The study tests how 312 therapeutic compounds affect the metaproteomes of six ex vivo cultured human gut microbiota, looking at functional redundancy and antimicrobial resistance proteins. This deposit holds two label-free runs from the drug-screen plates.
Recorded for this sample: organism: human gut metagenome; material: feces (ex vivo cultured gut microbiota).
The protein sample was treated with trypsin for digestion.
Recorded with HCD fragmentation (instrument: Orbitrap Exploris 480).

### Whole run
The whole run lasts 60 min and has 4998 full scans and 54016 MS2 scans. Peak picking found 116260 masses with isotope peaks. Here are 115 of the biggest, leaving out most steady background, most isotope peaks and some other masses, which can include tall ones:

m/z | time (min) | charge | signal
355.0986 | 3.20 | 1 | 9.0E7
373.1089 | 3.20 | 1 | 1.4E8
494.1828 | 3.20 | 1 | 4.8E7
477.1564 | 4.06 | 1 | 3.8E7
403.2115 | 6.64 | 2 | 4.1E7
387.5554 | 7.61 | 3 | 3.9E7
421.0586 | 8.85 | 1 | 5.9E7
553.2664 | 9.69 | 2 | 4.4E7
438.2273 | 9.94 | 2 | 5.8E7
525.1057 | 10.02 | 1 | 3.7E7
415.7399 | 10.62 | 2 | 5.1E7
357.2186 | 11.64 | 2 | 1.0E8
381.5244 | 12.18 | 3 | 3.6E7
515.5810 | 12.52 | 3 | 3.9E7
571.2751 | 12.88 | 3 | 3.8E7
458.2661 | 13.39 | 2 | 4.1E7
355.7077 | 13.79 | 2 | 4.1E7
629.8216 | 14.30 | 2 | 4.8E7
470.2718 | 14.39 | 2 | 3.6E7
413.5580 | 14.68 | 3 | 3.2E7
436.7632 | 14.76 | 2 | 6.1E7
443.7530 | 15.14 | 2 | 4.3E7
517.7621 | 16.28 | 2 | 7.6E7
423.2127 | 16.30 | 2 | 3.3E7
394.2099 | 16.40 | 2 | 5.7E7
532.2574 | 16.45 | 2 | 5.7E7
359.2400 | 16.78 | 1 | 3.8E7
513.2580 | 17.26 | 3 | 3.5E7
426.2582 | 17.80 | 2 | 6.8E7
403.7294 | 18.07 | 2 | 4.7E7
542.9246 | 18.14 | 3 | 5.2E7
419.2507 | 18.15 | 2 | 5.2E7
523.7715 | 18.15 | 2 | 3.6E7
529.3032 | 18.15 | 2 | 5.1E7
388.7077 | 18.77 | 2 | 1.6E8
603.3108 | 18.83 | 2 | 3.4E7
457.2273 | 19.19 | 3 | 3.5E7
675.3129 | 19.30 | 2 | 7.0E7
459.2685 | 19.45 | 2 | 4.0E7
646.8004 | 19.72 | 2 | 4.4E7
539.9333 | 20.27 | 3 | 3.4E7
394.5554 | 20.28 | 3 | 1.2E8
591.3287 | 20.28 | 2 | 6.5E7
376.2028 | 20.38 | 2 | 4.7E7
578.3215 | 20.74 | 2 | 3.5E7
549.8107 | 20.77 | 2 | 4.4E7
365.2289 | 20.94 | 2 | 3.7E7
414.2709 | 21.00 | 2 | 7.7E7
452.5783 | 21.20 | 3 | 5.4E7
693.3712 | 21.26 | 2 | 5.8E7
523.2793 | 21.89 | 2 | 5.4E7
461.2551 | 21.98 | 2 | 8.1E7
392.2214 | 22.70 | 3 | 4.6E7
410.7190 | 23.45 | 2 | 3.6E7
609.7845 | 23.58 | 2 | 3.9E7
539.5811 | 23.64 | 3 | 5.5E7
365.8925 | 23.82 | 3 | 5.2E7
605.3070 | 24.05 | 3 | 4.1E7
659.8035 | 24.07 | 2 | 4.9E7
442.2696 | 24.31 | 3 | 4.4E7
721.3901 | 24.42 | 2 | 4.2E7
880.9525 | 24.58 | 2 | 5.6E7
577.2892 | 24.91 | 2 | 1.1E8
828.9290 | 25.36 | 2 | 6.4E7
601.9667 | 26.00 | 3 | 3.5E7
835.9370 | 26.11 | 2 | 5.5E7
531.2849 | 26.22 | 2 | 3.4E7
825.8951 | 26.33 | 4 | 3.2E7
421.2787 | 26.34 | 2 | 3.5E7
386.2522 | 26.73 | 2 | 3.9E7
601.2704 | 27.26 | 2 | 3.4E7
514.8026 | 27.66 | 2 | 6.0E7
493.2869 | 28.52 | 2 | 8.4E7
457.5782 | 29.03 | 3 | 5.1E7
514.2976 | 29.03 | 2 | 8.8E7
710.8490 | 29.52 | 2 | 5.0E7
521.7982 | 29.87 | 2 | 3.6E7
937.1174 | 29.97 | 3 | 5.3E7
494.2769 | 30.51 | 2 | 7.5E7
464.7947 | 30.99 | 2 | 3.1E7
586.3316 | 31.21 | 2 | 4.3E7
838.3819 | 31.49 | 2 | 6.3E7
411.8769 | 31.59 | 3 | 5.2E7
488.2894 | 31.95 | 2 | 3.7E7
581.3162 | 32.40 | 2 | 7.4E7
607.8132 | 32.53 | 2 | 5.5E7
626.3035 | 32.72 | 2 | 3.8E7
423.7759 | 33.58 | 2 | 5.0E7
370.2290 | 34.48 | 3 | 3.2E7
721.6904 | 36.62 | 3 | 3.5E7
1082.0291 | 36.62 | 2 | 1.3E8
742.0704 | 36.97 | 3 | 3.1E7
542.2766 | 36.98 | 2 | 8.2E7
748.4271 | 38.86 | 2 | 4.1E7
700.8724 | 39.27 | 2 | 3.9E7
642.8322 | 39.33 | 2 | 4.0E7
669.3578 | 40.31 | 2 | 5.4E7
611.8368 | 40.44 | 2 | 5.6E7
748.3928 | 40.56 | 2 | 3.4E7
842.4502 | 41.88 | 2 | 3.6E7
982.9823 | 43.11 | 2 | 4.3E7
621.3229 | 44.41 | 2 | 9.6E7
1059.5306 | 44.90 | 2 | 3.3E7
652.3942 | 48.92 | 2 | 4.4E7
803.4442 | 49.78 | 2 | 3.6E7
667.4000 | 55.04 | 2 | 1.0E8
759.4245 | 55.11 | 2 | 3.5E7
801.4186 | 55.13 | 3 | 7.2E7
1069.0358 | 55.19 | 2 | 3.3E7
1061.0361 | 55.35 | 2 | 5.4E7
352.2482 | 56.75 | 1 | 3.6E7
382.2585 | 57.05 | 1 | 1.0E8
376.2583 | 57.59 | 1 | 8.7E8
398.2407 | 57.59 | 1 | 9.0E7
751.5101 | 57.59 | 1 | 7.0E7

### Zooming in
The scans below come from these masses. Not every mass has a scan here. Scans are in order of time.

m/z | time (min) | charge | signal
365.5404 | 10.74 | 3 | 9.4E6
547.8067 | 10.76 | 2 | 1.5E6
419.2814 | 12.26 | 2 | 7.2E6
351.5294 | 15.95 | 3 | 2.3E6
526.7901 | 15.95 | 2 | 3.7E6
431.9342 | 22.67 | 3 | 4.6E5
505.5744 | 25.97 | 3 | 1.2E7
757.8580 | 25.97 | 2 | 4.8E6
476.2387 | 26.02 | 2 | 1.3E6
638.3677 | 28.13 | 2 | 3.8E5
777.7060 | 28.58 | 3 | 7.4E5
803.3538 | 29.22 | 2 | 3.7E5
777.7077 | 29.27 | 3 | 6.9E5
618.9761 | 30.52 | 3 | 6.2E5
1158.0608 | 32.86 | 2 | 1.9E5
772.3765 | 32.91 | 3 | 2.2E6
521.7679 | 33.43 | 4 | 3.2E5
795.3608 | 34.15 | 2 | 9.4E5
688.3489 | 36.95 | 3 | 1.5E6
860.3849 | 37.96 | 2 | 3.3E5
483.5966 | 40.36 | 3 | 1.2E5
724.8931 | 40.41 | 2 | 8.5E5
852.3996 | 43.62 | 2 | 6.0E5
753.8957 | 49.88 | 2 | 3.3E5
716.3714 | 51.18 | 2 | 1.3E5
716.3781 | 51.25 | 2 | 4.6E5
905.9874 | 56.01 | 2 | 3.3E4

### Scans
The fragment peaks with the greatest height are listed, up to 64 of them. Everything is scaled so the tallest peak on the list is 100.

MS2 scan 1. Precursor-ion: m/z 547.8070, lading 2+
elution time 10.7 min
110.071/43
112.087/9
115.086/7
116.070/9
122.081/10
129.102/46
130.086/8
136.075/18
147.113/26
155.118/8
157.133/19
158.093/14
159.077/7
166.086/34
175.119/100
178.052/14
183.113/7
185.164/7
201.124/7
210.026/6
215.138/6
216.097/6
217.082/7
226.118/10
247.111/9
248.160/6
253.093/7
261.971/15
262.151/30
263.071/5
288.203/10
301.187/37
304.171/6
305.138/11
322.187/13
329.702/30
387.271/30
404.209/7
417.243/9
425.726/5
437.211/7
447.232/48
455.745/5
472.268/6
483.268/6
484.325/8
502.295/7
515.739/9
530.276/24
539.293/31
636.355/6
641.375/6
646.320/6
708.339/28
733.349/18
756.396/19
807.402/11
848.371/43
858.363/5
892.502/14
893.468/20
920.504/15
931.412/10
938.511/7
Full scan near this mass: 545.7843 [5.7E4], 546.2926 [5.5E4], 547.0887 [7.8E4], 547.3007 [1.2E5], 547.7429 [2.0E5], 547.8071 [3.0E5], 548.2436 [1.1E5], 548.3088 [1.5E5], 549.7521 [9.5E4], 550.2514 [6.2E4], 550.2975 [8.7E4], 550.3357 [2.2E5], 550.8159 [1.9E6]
Best match: ALHDRDVIR
Confidence: high, 99%
Matched peaks: imm(H) 110.07; imm(R-17) 112.09; a2 157.13; y1-17 158.09; y1 175.12; int. HD 253.09; y2 288.20; b3-18 304.17; b3 322.19; y5^2 329.70; y3 387.27; b7^2 404.21; b4 437.21; y7-17^2 447.23; y7^2 455.75; y4 502.30; p-17^2 539.29; y5-17 641.38; b6 708.34; y6-17 756.40; b7 807.40; a8 892.50; y7-17 893.47; b8 920.50

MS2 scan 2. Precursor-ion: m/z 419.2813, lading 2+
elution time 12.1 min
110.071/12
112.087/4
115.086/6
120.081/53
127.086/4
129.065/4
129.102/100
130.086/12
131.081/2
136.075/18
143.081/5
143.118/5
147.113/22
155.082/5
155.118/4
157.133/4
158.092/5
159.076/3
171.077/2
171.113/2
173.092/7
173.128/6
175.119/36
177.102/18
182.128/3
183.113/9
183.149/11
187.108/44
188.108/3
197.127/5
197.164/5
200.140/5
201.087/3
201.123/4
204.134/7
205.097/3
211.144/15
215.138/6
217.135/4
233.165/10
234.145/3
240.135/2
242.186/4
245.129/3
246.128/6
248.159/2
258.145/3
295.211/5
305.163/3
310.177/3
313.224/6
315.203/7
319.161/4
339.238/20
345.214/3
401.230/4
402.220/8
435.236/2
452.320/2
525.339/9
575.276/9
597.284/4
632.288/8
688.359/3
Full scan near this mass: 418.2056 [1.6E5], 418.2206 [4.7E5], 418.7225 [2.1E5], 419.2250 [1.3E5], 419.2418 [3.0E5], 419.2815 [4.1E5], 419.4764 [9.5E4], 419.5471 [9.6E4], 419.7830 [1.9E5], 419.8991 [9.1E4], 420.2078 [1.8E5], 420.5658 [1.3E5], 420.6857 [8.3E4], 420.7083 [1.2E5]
Best match: KAIPIKPA
Confidence: fairly high, 90%
Matched peaks: b2-18 182.13; b2-17 183.11; y2 187.11; b4-17^2 197.13; b2 200.14; b3-18 295.21; b3 313.22; y3 315.20; y5 525.34

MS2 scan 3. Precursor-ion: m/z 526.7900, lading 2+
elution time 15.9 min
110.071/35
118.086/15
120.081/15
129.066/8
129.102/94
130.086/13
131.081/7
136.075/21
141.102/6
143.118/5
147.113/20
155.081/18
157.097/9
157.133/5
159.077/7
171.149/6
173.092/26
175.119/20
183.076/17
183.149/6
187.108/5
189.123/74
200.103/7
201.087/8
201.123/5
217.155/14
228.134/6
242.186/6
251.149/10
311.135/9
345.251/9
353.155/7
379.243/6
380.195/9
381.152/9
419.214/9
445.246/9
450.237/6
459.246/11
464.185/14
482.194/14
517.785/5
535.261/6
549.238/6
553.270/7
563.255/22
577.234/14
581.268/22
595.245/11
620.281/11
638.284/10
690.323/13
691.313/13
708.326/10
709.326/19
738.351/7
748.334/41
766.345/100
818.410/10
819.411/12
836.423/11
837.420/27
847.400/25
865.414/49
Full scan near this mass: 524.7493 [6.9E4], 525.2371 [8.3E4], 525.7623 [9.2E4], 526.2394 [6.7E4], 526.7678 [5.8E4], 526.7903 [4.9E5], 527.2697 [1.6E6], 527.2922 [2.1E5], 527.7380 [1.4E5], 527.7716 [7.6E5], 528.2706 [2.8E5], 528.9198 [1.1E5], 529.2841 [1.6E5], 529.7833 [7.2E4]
Best match: EAQEHLKVV
Confidence: high, 99%
Matched peaks: imm(H) 110.07; y1 118.09; a2 173.09; b2-18 183.08; b2 201.09; y2 217.16; b3-18 311.14; y3 345.25; int. HLK 379.24; int. EHL 380.20; b8-18^2 459.25; p-18^2 517.79; b5-18 577.23; b5 595.25; b6-18 690.32; b6-17 691.31; b6 708.33; b7-18 818.41; b7 836.42

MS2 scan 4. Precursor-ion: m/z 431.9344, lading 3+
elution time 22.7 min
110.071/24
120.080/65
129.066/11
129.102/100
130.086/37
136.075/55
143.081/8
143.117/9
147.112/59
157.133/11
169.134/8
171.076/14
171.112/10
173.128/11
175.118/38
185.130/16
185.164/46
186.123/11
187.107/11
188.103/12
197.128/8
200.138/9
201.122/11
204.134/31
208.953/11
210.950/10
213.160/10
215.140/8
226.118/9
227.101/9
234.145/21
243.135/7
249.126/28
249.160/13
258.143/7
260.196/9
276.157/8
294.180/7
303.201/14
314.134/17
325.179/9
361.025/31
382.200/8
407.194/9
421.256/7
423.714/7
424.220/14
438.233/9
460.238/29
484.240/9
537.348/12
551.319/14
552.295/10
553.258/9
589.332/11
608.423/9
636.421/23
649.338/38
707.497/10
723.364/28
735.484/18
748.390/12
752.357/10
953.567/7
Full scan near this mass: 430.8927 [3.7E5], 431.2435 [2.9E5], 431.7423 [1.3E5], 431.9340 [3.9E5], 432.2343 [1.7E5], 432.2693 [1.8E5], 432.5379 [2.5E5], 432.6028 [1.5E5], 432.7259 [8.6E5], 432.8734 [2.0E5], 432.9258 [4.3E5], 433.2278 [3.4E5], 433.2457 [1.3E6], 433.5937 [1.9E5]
Best match: VLRPAVVVPESK
Confidence: high, 99%
Matched peaks: y1-18 129.10; y1-17 130.09; y1 147.11; a2 185.16; b2 213.16; y2 234.15; int. PES 314.13; y4 460.24; b5 537.35; a6 608.42; b6 636.42; b7 735.48

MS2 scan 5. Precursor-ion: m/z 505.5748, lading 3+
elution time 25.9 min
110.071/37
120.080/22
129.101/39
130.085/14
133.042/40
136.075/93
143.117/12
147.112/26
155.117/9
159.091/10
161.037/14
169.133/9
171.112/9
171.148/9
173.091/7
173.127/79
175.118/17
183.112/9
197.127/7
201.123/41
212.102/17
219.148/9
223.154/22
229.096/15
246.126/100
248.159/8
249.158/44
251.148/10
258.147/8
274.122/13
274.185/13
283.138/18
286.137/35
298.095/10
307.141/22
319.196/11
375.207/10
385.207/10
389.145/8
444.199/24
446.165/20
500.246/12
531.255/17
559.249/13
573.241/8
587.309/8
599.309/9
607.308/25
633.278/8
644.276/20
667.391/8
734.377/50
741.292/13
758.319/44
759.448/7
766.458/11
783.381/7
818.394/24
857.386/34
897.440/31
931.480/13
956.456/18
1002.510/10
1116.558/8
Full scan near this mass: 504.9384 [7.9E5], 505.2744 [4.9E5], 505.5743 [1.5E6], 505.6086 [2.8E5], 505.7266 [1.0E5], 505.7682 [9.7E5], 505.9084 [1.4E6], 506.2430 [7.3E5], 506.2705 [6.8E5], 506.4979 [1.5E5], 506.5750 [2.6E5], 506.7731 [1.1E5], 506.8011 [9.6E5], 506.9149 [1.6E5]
Best match: C[Carbamidomethyl]IDGIVVNAEHC[Carbamidomethyl]K
Confidence: high, 99%
Matched peaks: imm(H) 110.07; y1-18 129.10; y1-17 130.09; a1 133.04; y1 147.11; a2 246.13; b2 274.12; int. IDG 286.14; y2 307.14; int. DGIV 385.21; b3 389.15; y3 444.20; b4 446.17; a5 531.26; b5 559.25; y4 573.24; y5 644.28; y6-17 741.29; y6 758.32; y7 857.39; y8 956.46

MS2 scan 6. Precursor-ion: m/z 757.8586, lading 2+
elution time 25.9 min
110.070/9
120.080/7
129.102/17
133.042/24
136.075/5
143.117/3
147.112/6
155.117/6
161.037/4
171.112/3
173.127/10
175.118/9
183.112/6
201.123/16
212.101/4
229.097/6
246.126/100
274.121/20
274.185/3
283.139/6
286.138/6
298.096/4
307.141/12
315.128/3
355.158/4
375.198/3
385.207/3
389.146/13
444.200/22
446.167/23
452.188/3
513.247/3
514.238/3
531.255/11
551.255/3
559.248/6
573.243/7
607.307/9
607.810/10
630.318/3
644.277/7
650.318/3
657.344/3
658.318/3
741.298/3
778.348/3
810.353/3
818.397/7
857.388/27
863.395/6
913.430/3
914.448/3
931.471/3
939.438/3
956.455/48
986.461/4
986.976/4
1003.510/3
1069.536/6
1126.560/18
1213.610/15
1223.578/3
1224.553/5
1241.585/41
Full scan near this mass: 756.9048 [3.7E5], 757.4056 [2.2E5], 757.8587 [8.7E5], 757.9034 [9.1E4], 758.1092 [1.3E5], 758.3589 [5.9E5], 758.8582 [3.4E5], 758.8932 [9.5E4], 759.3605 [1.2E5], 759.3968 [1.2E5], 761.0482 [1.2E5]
The same neutral mass as scan 5, at another charge and at about the same time. The peaks in common include scan 5's b5, y1, y2, y3, y4, y5, y7 and y8.
Best match: C[Carbamidomethyl]IDGIVVNAEHC[Carbamidomethyl]K
Confidence: high, 99%
Matched peaks: imm(H) 110.07; y1-18 129.10; a1 133.04; int. GI-28 143.12; y1 147.11; int. GI 171.11; a2 246.13; b2 274.12; int. IDG 286.14; int. HC[Carbamidomethyl] 298.10; y2 307.14; int. NAE 315.13; int. DGIV 385.21; b3 389.15; y3 444.20; b4 446.17; int. NAEH 452.19; a5 531.26; b5 559.25; y4 573.24; y5 644.28; b6 658.32; y6-17 741.30; y7 857.39; y8 956.46; y9 1069.54; y10 1126.56; y11-18 1223.58; y11-17 1224.55; y11 1241.59

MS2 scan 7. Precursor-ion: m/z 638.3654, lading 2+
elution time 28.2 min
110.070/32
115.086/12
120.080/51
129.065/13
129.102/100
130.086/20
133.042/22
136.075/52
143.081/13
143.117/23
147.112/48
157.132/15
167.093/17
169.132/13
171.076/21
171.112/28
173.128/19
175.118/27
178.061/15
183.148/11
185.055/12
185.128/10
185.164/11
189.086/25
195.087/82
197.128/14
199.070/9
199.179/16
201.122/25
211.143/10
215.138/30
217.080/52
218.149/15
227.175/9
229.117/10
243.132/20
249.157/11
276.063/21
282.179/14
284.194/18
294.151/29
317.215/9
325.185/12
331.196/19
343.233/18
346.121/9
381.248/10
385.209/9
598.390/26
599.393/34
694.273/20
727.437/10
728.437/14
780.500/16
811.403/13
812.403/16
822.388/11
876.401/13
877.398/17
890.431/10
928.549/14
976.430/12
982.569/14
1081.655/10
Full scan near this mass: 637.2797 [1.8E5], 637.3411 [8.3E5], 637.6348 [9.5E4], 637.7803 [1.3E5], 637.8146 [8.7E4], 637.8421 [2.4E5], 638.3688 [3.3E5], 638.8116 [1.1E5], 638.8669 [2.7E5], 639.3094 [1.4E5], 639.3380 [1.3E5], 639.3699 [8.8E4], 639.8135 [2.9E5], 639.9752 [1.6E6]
Best match: GHVMAPVQLPVK
Confidence: fairly high, 90%
Matched peaks: imm(H) 110.07; y1-18 129.10; y1-17 130.09; y1 147.11; a2 167.09; b2 195.09; b3 294.15; int. PVQ 325.19; y3 343.23; y7 780.50; y9 982.57; y10 1081.66

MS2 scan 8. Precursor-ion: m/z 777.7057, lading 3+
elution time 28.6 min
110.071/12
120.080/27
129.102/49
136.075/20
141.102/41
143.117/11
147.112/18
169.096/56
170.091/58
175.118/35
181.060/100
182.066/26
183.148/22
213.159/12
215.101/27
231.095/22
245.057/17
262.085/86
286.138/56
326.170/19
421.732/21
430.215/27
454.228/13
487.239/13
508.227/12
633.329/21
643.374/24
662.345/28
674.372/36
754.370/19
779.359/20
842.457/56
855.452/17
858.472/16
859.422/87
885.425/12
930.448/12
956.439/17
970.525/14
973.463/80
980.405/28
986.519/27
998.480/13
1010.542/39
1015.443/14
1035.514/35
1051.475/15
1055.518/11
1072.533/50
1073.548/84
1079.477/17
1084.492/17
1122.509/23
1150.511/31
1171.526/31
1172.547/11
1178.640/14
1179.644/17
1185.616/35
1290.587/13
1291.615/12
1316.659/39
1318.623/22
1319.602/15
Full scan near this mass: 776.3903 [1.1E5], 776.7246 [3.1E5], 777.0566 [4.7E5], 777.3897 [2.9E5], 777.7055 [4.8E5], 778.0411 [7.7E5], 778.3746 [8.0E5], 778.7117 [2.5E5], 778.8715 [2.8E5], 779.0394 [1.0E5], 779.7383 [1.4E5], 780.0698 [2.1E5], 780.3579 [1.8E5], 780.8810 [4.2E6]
Best match: NM[Oxidation]PIDQSNVMLVNPETGKGDR
Confidence: fairly high, 90%
Matched peaks: y1 175.12; b2-17 245.06; b2 262.09; int. PID 326.17; y8^2 430.22; int. PIDQ 454.23; y9^2 487.24; y6 633.33; y8 859.42; y17^2 930.45; y9-17 956.44; y9 973.46; b9 1015.44; y19^2 1035.51; y10 1072.53; y11 1185.62; y12 1316.66

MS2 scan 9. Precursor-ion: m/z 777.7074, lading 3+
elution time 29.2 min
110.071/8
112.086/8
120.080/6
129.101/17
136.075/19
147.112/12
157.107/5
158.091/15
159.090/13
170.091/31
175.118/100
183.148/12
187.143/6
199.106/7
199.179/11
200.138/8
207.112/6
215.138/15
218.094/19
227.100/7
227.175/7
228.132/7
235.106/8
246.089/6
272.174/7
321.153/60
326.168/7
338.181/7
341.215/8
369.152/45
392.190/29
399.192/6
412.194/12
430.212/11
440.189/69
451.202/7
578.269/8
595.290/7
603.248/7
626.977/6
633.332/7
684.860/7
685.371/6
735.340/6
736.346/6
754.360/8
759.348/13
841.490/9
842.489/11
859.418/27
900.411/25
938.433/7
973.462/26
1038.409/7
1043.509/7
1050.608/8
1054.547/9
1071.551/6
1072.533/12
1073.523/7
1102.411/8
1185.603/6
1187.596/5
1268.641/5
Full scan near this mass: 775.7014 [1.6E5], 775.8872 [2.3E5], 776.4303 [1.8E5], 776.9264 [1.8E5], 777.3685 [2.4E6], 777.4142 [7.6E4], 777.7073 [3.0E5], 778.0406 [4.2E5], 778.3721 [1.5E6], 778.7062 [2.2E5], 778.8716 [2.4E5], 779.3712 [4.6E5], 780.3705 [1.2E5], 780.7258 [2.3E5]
Same precursor as scan 8. A modification may sit on another residue here, which would move the fragments between the two sites. The peaks in common include scan 8's y1, y6, y8, y8^2, y9, y10 and y11.
Best match: NMPIDQSNVM[Oxidation]LVNPETGKGDR
Confidence: fairly high, 90%
Matched peaks: imm(R-17) 112.09; y1-18 157.11; y1-17 158.09; y1 175.12; a2 218.09; b2 246.09; int. PID 326.17; y8^2 430.21; y6 633.33; y8 859.42; y17^2 938.43; y9 973.46; y19^2 1043.51; y10 1072.53; y11 1185.60; y12-64 1268.64

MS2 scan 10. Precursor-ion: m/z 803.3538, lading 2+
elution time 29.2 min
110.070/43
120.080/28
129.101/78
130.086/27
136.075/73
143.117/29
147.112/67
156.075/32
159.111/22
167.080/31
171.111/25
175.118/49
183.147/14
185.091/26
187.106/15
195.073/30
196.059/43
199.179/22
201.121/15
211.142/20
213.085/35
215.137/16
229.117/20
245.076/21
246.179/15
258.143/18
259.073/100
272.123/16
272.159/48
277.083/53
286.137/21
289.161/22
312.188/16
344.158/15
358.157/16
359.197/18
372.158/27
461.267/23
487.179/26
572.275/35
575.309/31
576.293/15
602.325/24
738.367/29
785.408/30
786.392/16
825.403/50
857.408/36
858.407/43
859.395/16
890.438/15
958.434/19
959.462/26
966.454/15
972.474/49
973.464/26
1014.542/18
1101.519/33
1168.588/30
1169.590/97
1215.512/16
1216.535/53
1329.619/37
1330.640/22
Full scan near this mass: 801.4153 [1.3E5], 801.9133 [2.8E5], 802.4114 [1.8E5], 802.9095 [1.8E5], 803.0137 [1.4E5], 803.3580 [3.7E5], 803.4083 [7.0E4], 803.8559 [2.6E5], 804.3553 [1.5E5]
Best match: EM[Oxidation]LDEFSYNSQVK
Confidence: fairly high, 90%
Matched peaks: imm(F) 120.08; y1-18 129.10; y1-17 130.09; imm(Y) 136.08; y1 147.11; b2-64 213.09; y2 246.18; b2-18 259.07; b2 277.08; int. LDE 358.16; b3-18 372.16; y4 461.27; b4-18 487.18; y5 575.31; y6 738.37; y7 825.40; y8 972.47; y9 1101.52; y10 1216.54; y11 1329.62

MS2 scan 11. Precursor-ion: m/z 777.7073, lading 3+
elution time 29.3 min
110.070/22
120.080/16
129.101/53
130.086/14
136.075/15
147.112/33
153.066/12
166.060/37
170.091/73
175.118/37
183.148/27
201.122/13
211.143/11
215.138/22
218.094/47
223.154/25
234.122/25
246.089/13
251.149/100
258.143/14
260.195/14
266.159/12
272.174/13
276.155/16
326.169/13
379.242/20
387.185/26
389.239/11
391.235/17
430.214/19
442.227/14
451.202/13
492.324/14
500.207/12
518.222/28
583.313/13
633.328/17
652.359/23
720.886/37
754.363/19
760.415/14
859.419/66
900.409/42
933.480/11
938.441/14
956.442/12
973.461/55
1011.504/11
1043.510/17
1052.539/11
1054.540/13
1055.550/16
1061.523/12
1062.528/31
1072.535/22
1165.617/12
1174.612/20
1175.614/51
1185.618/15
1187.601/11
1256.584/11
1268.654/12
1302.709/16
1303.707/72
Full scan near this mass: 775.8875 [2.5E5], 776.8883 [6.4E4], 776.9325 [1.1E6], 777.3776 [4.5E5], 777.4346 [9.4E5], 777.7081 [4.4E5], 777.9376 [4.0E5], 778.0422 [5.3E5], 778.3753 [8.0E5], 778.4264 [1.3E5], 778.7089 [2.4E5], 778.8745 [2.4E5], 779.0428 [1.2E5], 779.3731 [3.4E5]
Same precursor as scan 9 and at about the same time. The peaks in common include that scan's y6, y8, y8^2, y9, y10, y11, y17^2 and y19^2.
Best match: NMPIDQSNVM[Oxidation]LVNPETGKGDR
Confidence: fairly high, 90%
Matched peaks: y1 175.12; a2 218.09; b2 246.09; int. PID 326.17; y8^2 430.21; y6 633.33; y8 859.42; y17^2 938.44; y9-17 956.44; y9 973.46; y19-64^2 1011.50; y19^2 1043.51; y10 1072.54; y11 1185.62; y12-64 1268.65

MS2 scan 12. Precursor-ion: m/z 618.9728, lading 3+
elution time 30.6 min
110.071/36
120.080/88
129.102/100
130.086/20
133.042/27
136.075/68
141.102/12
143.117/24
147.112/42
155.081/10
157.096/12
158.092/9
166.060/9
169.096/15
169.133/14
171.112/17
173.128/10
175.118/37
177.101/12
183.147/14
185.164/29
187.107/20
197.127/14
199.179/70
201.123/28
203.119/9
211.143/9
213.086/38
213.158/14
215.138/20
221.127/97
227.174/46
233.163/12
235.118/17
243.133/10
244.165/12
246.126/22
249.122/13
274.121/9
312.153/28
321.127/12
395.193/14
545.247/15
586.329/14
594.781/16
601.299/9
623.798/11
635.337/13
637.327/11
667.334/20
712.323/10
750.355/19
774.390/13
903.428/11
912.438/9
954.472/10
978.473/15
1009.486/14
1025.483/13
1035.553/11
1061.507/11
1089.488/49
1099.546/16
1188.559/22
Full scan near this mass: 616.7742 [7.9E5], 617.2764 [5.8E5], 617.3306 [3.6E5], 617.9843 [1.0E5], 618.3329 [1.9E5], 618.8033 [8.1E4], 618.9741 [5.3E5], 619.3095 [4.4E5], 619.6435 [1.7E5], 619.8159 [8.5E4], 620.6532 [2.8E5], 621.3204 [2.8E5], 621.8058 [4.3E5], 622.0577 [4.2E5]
Best match: ILEPDVVGEEHYEVAR
Confidence: fairly high, 90%
Matched peaks: imm(H) 110.07; imm(Y) 136.08; y1-17 158.09; y1 175.12; a2 199.18; b2 227.17; int. PDV 312.15; y9^2 545.25; y10^2 594.78; y5 637.33; y13^2 750.36; y6 774.39; y7 903.43; y9 1089.49; y10 1188.56

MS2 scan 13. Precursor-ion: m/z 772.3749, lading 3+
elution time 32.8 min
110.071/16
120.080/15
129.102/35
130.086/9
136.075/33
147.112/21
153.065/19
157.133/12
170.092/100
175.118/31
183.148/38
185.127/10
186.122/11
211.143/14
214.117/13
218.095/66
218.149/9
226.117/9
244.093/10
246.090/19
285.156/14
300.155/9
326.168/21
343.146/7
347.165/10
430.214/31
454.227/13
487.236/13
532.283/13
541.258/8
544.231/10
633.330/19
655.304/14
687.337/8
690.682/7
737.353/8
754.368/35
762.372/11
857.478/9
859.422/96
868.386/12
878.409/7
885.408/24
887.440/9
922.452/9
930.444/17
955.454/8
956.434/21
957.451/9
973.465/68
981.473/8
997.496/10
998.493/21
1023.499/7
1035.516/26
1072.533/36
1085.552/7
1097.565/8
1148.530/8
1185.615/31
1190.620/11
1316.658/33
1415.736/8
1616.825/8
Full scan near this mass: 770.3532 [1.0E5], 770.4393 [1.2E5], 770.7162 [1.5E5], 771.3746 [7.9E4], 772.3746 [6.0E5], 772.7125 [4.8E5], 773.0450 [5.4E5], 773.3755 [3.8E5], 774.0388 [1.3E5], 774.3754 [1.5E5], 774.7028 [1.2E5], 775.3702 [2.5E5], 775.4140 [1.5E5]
Compared with scan 8, the neutral mass is about 15.99 Da lighter. The peaks in common include that scan's y8^2, y9, y9^2, y10, y11, y12, y17^2 and y19^2. Shifted by that mass: scan 8's b2 to 246.09.
Best match: NMPIDQSNVMLVNPETGKGDR
Confidence: high, 99%
Matched peaks: y1 175.12; int. PI-28 183.15; int. GK 186.12; int. PI 211.14; int. NV 214.12; a2 218.10; int. DQ 244.09; b2 246.09; int. PID 326.17; b3 343.15; y3 347.17; y8^2 430.21; int. PIDQ 454.23; y9^2 487.24; y5 532.28; int. PIDQS 541.26; y6 633.33; int. PIDQSN 655.30; y19^3 690.68; y7 762.37; y8 859.42; y17^2 930.44; y9-18 955.45; y9-17 956.43; y9 973.47; y19^2 1035.52; y10 1072.53; y11 1185.62; y12 1316.66; y13 1415.74

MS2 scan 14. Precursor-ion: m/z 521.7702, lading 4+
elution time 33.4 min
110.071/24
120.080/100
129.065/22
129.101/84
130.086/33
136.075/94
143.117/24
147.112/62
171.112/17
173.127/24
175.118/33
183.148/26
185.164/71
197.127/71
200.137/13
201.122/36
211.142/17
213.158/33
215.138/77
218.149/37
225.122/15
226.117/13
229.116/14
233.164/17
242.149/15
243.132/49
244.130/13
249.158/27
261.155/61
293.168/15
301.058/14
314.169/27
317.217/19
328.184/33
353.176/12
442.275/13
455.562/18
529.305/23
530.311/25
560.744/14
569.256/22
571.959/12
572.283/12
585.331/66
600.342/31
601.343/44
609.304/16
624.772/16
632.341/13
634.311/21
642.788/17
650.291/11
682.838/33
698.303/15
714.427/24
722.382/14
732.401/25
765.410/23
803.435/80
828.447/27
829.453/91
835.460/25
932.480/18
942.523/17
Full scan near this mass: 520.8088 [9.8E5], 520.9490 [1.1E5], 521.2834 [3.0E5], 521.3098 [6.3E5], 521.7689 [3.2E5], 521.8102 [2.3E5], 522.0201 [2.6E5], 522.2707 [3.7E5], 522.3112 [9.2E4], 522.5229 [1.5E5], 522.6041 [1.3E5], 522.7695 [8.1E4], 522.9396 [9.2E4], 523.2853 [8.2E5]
Best match: EIQPDGSRHPFDQFIVAK
Confidence: fairly high, 90%
Matched peaks: imm(H) 110.07; imm(F) 120.08; y1-18 129.10; y1-17 130.09; y1 147.11; y2-18 200.14; y2-17 201.12; a2 215.14; y2 218.15; b2-18 225.12; b2 243.13; y3 317.22; y15^3 571.96
Probable co-eluting peptide: VLDLASPIGR, charge 2, m/z 520.81; its peaks: y1 175.12; b2 213.16; b3 328.18; y4 442.28; y5 529.31; y6 600.34

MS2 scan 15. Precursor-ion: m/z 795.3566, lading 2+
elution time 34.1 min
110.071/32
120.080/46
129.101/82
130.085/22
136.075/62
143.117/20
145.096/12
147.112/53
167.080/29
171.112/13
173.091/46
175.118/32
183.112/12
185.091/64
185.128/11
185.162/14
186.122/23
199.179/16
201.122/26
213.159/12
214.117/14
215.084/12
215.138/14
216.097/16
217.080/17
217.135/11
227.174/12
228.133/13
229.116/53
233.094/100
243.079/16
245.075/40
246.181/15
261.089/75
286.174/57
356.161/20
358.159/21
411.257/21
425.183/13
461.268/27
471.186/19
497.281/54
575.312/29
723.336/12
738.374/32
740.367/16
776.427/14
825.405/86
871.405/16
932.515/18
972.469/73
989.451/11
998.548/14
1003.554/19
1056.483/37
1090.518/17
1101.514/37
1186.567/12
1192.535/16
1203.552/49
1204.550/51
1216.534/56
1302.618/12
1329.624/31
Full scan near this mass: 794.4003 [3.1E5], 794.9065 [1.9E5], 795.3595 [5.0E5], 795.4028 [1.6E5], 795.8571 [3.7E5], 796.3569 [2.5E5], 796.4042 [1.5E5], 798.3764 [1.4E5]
Relative to scan 10, this peptide measures about 15.99 Da lighter. Shared peaks include that scan's y4, y5, y6, y7, y8, y9, y10 and y11. Shifted by that mass: that scan's b2 to 261.09.
Best match: EMLDEFSYNSQVK
Confidence: fairly high, 90%
Matched peaks: imm(F) 120.08; y1-18 129.10; y1-17 130.09; imm(Y) 136.08; y1 147.11; int. LD-28 201.12; int. SQ 216.10; int. DE-28 217.08; int. QV 228.13; int. LD 229.12; a2 233.09; b2-18 243.08; int. DE 245.08; y2 246.18; b2 261.09; b3-18 356.16; int. LDE 358.16; y4 461.27; b4-18 471.19; y5 575.31; y6 738.37; y7 825.41; y8 972.47; y9 1101.51; y10 1216.53; y11 1329.62
Probable co-eluting peptide: TALVFGQMNEPPGAR, charge 2, m/z 794.40; its peaks: b2 173.09; y1 175.12; b3 286.17; y5 497.28; y7 740.37; y8 871.41; y10 1056.48; y11 1203.55; y12 1302.62

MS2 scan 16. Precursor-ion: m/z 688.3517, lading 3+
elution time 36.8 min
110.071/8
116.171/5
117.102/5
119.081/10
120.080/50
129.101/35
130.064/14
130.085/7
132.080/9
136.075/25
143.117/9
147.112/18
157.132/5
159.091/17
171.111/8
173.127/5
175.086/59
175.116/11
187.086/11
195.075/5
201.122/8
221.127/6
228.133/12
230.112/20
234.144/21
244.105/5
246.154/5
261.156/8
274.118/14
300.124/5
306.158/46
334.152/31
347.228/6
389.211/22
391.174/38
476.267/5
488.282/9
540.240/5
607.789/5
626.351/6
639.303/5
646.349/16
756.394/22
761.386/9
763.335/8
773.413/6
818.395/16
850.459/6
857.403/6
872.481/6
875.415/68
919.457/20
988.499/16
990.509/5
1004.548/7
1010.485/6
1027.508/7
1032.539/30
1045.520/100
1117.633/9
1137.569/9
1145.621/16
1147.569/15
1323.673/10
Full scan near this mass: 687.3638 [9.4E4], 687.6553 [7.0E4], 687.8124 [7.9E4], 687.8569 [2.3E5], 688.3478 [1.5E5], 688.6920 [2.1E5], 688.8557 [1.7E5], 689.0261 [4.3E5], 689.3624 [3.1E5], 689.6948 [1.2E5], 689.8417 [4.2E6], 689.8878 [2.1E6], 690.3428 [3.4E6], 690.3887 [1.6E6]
Best match: not identified

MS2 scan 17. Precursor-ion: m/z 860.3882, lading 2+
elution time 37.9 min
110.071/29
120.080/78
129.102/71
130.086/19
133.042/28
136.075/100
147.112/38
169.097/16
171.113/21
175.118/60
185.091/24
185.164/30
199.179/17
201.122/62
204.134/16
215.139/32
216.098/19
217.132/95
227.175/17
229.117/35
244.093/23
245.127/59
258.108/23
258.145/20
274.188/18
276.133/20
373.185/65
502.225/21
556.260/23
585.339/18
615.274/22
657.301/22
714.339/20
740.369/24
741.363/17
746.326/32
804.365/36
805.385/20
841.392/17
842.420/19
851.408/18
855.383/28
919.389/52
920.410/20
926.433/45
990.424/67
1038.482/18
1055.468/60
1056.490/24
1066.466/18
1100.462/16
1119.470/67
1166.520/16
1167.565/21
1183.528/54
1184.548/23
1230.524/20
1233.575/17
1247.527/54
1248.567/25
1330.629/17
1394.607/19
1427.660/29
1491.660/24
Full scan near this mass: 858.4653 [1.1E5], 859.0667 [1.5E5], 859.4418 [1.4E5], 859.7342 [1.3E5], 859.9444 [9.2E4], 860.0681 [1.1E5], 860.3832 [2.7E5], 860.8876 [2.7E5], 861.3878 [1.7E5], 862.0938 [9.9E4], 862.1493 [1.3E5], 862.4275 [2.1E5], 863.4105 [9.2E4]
Best match: VEPFQEADFTAM[Oxidation]YR
Confidence: high, 99%
Matched peaks: imm(F) 120.08; imm(Y) 136.08; y1 175.12; a2 201.12; b2 229.12; int. PFQ 373.19; int. EPFQ 502.23; y4 556.26; y10-18^2 615.27; y5 657.30; y6-64 740.37; y12^2 746.33; y6 804.37; y7 919.39; y8-64 926.43; y8 990.42; y9-64 1055.47; y9 1119.47; y10-64 1183.53; y10 1247.53; y11 1394.61; y12 1491.66

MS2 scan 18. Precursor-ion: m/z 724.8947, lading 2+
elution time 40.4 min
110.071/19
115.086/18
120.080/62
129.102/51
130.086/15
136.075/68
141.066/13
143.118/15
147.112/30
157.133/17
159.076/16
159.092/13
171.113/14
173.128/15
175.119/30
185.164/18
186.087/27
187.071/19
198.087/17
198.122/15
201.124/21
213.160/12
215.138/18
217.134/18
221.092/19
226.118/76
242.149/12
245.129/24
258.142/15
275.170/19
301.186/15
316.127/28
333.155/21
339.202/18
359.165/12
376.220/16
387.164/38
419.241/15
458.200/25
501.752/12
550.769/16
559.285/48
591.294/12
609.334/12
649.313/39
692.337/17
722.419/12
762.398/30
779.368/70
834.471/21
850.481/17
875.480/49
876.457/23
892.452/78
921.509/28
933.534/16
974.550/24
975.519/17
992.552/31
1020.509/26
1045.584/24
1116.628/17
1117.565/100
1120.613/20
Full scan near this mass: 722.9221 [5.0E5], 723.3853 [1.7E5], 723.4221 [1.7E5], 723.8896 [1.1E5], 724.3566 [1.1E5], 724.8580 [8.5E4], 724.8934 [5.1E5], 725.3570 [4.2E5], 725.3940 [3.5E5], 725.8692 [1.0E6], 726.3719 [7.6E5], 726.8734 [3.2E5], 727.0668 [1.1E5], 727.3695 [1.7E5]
Best match: QGFAAVLLGSETQK
Confidence: high, 99%
Matched peaks: imm(F) 120.08; y1-18 129.10; y1-17 130.09; y1 147.11; b2 186.09; int. AAV 242.15; y2-17 258.14; y2 275.17; b3-17 316.13; b3 333.16; y3 376.22; b4-17 387.16; b5-17 458.20; y6 649.31; y7 762.40; y8 875.48; y9 974.55; y10 1045.58; y11 1116.63
Probable co-eluting peptide: YGIPQISTGDMLR, charge 2, m/z 725.87; its peaks: y1 175.12; b2 221.09; y3 419.24; b5 559.29; y5 591.29; y6 692.34; y7 779.37; y8 892.45; y9 1020.51; y10 1117.57

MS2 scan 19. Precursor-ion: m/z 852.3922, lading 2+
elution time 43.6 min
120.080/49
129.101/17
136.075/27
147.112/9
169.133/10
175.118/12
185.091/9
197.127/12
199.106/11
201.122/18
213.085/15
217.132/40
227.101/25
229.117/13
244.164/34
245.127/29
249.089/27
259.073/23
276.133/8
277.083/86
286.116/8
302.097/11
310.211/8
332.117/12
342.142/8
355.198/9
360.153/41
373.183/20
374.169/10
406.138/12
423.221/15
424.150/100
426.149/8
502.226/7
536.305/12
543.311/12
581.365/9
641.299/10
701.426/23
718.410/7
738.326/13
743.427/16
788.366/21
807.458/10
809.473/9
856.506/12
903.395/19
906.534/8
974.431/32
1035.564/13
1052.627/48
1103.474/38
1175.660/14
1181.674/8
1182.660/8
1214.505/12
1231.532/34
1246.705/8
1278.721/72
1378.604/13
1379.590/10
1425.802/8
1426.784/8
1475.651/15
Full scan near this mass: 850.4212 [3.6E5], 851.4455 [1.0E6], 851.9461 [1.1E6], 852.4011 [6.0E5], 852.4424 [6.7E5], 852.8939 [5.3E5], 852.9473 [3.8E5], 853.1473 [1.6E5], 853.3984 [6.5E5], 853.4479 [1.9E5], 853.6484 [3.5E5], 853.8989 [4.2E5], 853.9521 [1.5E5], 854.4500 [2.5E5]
Relative to scan 17, this peptide measures about 15.99 Da lighter. Recurring here: scan 17's b2 and y1. Moved by the same mass: scan 17's y5 to 641.30, y6 to 788.37, y7 to 903.40, y8 to 974.43, y9 to 1103.47.
Best match: VEPFQEADFTAMYR
Confidence: high, 99%
Matched peaks: imm(F) 120.08; imm(Y) 136.08; y1 175.12; a2 201.12; b2 229.12; int. PFQ 373.18; int. EPF 374.17; int. EPFQ 502.23; y5 641.30; y12^2 738.33; y6 788.37; y7 903.40; y8 974.43; y9 1103.47; y10-17 1214.51; y10 1231.53; y11 1378.60; y12 1475.65

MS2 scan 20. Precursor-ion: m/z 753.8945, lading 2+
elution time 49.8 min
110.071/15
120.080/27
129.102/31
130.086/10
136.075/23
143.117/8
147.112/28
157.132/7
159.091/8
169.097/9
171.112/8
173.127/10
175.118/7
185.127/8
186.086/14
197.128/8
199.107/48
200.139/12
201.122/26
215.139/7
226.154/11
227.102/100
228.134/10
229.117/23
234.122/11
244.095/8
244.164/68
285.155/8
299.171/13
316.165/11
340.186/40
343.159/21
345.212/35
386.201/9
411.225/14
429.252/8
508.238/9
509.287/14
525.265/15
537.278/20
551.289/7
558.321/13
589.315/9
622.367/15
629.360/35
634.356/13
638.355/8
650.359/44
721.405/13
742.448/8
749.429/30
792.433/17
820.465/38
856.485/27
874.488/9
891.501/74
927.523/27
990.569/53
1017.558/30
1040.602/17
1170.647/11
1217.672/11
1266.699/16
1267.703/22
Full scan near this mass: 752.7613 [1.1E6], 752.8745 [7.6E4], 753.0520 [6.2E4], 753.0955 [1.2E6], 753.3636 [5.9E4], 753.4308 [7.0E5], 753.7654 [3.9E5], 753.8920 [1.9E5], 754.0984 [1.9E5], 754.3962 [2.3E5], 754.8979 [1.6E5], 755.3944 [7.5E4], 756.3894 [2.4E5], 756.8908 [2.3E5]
Best match: VENFPAFILVDDK
Confidence: fairly high, 90%
Matched peaks: imm(F) 120.08; y1-18 129.10; y1-17 130.09; y1 147.11; a2 201.12; b2 229.12; b3 343.16; y9^2 509.29; y5 589.32; y9 1017.56
Probable co-eluting peptide: VSVNHLVAAVPELANIANVTPK, charge 3, m/z 752.76; its peaks: y2 244.16; y3 345.21; b5 537.28; y5 558.32; y6 629.36; b6 650.36; b7 749.43; b8 820.47; y8 856.49; b9 891.50; y9 927.52; b10 990.57; y10 1040.60; y12 1266.70

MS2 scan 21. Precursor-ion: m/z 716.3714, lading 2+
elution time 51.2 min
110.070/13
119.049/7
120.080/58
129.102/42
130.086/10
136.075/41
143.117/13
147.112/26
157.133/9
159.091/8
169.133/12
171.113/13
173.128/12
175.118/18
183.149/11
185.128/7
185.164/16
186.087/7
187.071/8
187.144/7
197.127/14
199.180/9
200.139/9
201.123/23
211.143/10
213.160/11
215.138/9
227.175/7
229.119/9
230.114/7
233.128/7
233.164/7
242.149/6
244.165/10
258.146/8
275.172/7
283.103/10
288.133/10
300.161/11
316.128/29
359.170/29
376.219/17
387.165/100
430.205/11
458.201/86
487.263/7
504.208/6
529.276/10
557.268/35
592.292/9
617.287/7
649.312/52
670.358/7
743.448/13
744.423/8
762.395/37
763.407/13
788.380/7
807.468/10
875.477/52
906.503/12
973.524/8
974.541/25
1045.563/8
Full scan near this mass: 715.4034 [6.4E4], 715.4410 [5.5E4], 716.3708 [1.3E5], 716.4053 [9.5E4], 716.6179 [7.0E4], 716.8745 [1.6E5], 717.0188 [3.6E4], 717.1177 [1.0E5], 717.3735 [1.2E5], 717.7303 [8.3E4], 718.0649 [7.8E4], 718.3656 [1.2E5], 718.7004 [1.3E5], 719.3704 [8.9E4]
Compared with scan 18, the neutral mass is about 17.05 Da lighter. The peaks in common include that scan's y1, y2, y3, y6, y7, y8 and y9.
Best match: [Gln->pyro-Glu]-QGFAAVLLGSETQK
Confidence: fairly high, 90%
Matched peaks: imm(F) 120.08; y1-18 129.10; y1-17 130.09; int. AV-28 143.12; y1 147.11; int. AV 171.11; int. VL-28 185.16; int. LL-28 199.18; int. VL 213.16; int. LL 227.18; int. TQ 230.11; int. AAV 242.15; y2-17 258.15; y2 275.17; a3 288.13; b3 316.13; a4 359.17; y3 376.22; b4 387.17; a5 430.21; b5 458.20; a6 529.28; b6 557.27; y5 592.29; y6 649.31; b7 670.36; y7 762.40; y8 875.48; y9 974.54

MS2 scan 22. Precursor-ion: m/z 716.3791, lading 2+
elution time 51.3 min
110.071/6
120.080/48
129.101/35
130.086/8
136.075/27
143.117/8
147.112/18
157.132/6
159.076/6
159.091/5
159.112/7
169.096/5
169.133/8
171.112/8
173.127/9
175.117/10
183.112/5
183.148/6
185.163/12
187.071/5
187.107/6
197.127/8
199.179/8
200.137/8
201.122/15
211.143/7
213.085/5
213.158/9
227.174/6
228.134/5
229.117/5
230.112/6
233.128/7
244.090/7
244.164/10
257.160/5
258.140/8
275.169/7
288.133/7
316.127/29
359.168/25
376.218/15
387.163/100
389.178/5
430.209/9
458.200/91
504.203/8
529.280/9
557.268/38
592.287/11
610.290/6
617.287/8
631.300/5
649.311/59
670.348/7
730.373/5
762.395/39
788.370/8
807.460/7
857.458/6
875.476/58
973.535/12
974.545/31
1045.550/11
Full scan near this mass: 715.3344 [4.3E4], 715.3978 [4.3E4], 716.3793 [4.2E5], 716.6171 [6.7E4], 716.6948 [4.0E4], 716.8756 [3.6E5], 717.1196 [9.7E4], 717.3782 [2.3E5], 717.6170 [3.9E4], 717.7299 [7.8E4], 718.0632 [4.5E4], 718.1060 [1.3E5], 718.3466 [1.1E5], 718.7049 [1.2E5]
Same precursor as scan 21 and at about the same time. Shared peaks include scan 21's y1, y2, y3, y5, y6, y7, y8 and y9.
Best match: [Gln->pyro-Glu]-QGFAAVLLGSETQK
Confidence: high, 99%
Matched peaks: imm(F) 120.08; y1-18 129.10; y1-17 130.09; int. AV-28 143.12; y1 147.11; int. AV 171.11; int. VL-28 185.16; int. LL-28 199.18; int. VL 213.16; int. LL 227.17; int. TQ 230.11; y2-18 257.16; y2-17 258.14; y2 275.17; a3 288.13; b3 316.13; a4 359.17; y3 376.22; b4 387.16; b5 458.20; b6 557.27; y5 592.29; y6-18 631.30; y6 649.31; b7 670.35; y7 762.40; y8-18 857.46; y8 875.48; y9 974.55

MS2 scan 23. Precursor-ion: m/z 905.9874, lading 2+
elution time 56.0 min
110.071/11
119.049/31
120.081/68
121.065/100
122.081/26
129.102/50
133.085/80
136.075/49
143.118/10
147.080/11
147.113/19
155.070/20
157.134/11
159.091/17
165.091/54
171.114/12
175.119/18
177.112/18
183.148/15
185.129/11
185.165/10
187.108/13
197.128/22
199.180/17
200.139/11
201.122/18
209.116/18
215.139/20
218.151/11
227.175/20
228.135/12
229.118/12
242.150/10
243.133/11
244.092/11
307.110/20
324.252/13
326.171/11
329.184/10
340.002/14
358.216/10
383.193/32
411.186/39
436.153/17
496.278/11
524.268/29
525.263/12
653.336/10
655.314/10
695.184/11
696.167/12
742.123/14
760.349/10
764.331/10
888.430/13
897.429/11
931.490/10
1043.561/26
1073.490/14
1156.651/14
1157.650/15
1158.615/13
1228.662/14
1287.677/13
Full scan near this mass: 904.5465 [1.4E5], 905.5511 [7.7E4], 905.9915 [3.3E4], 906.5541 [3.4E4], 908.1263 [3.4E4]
Best match: [Gln->pyro-Glu]-QADIIMILINDELQAK
Confidence: fairly high, 90%
Matched peaks: y1-18 129.10; y1 147.11; y2-18 200.14; y2-17 201.12; y2 218.15; y3-17 329.18; a4 383.19; b4 411.19; a5 496.28; b5 524.27; b6 655.31; y9 1043.56; y10 1156.65; y10 13C 1157.65; y11 1287.68

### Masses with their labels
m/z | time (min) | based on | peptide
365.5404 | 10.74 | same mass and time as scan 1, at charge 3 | ALHDRDVIR
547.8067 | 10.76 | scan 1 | ALHDRDVIR
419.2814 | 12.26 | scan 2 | KAIPIKPA
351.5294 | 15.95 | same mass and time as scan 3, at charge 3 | EAQEHLKVV
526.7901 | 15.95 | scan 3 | EAQEHLKVV
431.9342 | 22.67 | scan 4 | VLRPAVVVPESK
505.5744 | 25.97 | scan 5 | C[Carbamidomethyl]IDGIVVNAEHC[Carbamidomethyl]K
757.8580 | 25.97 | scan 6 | C[Carbamidomethyl]IDGIVVNAEHC[Carbamidomethyl]K
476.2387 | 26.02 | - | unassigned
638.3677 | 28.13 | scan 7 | GHVMAPVQLPVK
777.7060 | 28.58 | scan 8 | NM[Oxidation]PIDQSNVMLVNPETGKGDR
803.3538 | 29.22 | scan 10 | EM[Oxidation]LDEFSYNSQVK
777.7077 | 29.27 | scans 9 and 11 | NMPIDQSNVM[Oxidation]LVNPETGKGDR
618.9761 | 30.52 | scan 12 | ILEPDVVGEEHYEVAR
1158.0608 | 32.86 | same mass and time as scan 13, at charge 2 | NMPIDQSNVMLVNPETGKGDR
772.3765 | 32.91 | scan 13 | NMPIDQSNVMLVNPETGKGDR
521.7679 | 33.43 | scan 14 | EIQPDGSRHPFDQFIVAK
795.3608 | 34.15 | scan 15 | EMLDEFSYNSQVK
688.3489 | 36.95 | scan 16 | unassigned
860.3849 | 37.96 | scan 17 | VEPFQEADFTAM[Oxidation]YR
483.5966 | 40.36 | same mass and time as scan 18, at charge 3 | QGFAAVLLGSETQK
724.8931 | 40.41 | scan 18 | QGFAAVLLGSETQK
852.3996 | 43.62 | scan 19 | VEPFQEADFTAMYR
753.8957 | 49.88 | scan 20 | VENFPAFILVDDK
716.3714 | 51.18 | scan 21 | [Gln->pyro-Glu]-QGFAAVLLGSETQK
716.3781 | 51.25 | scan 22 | [Gln->pyro-Glu]-QGFAAVLLGSETQK
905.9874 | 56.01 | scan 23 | [Gln->pyro-Glu]-QADIIMILINDELQAK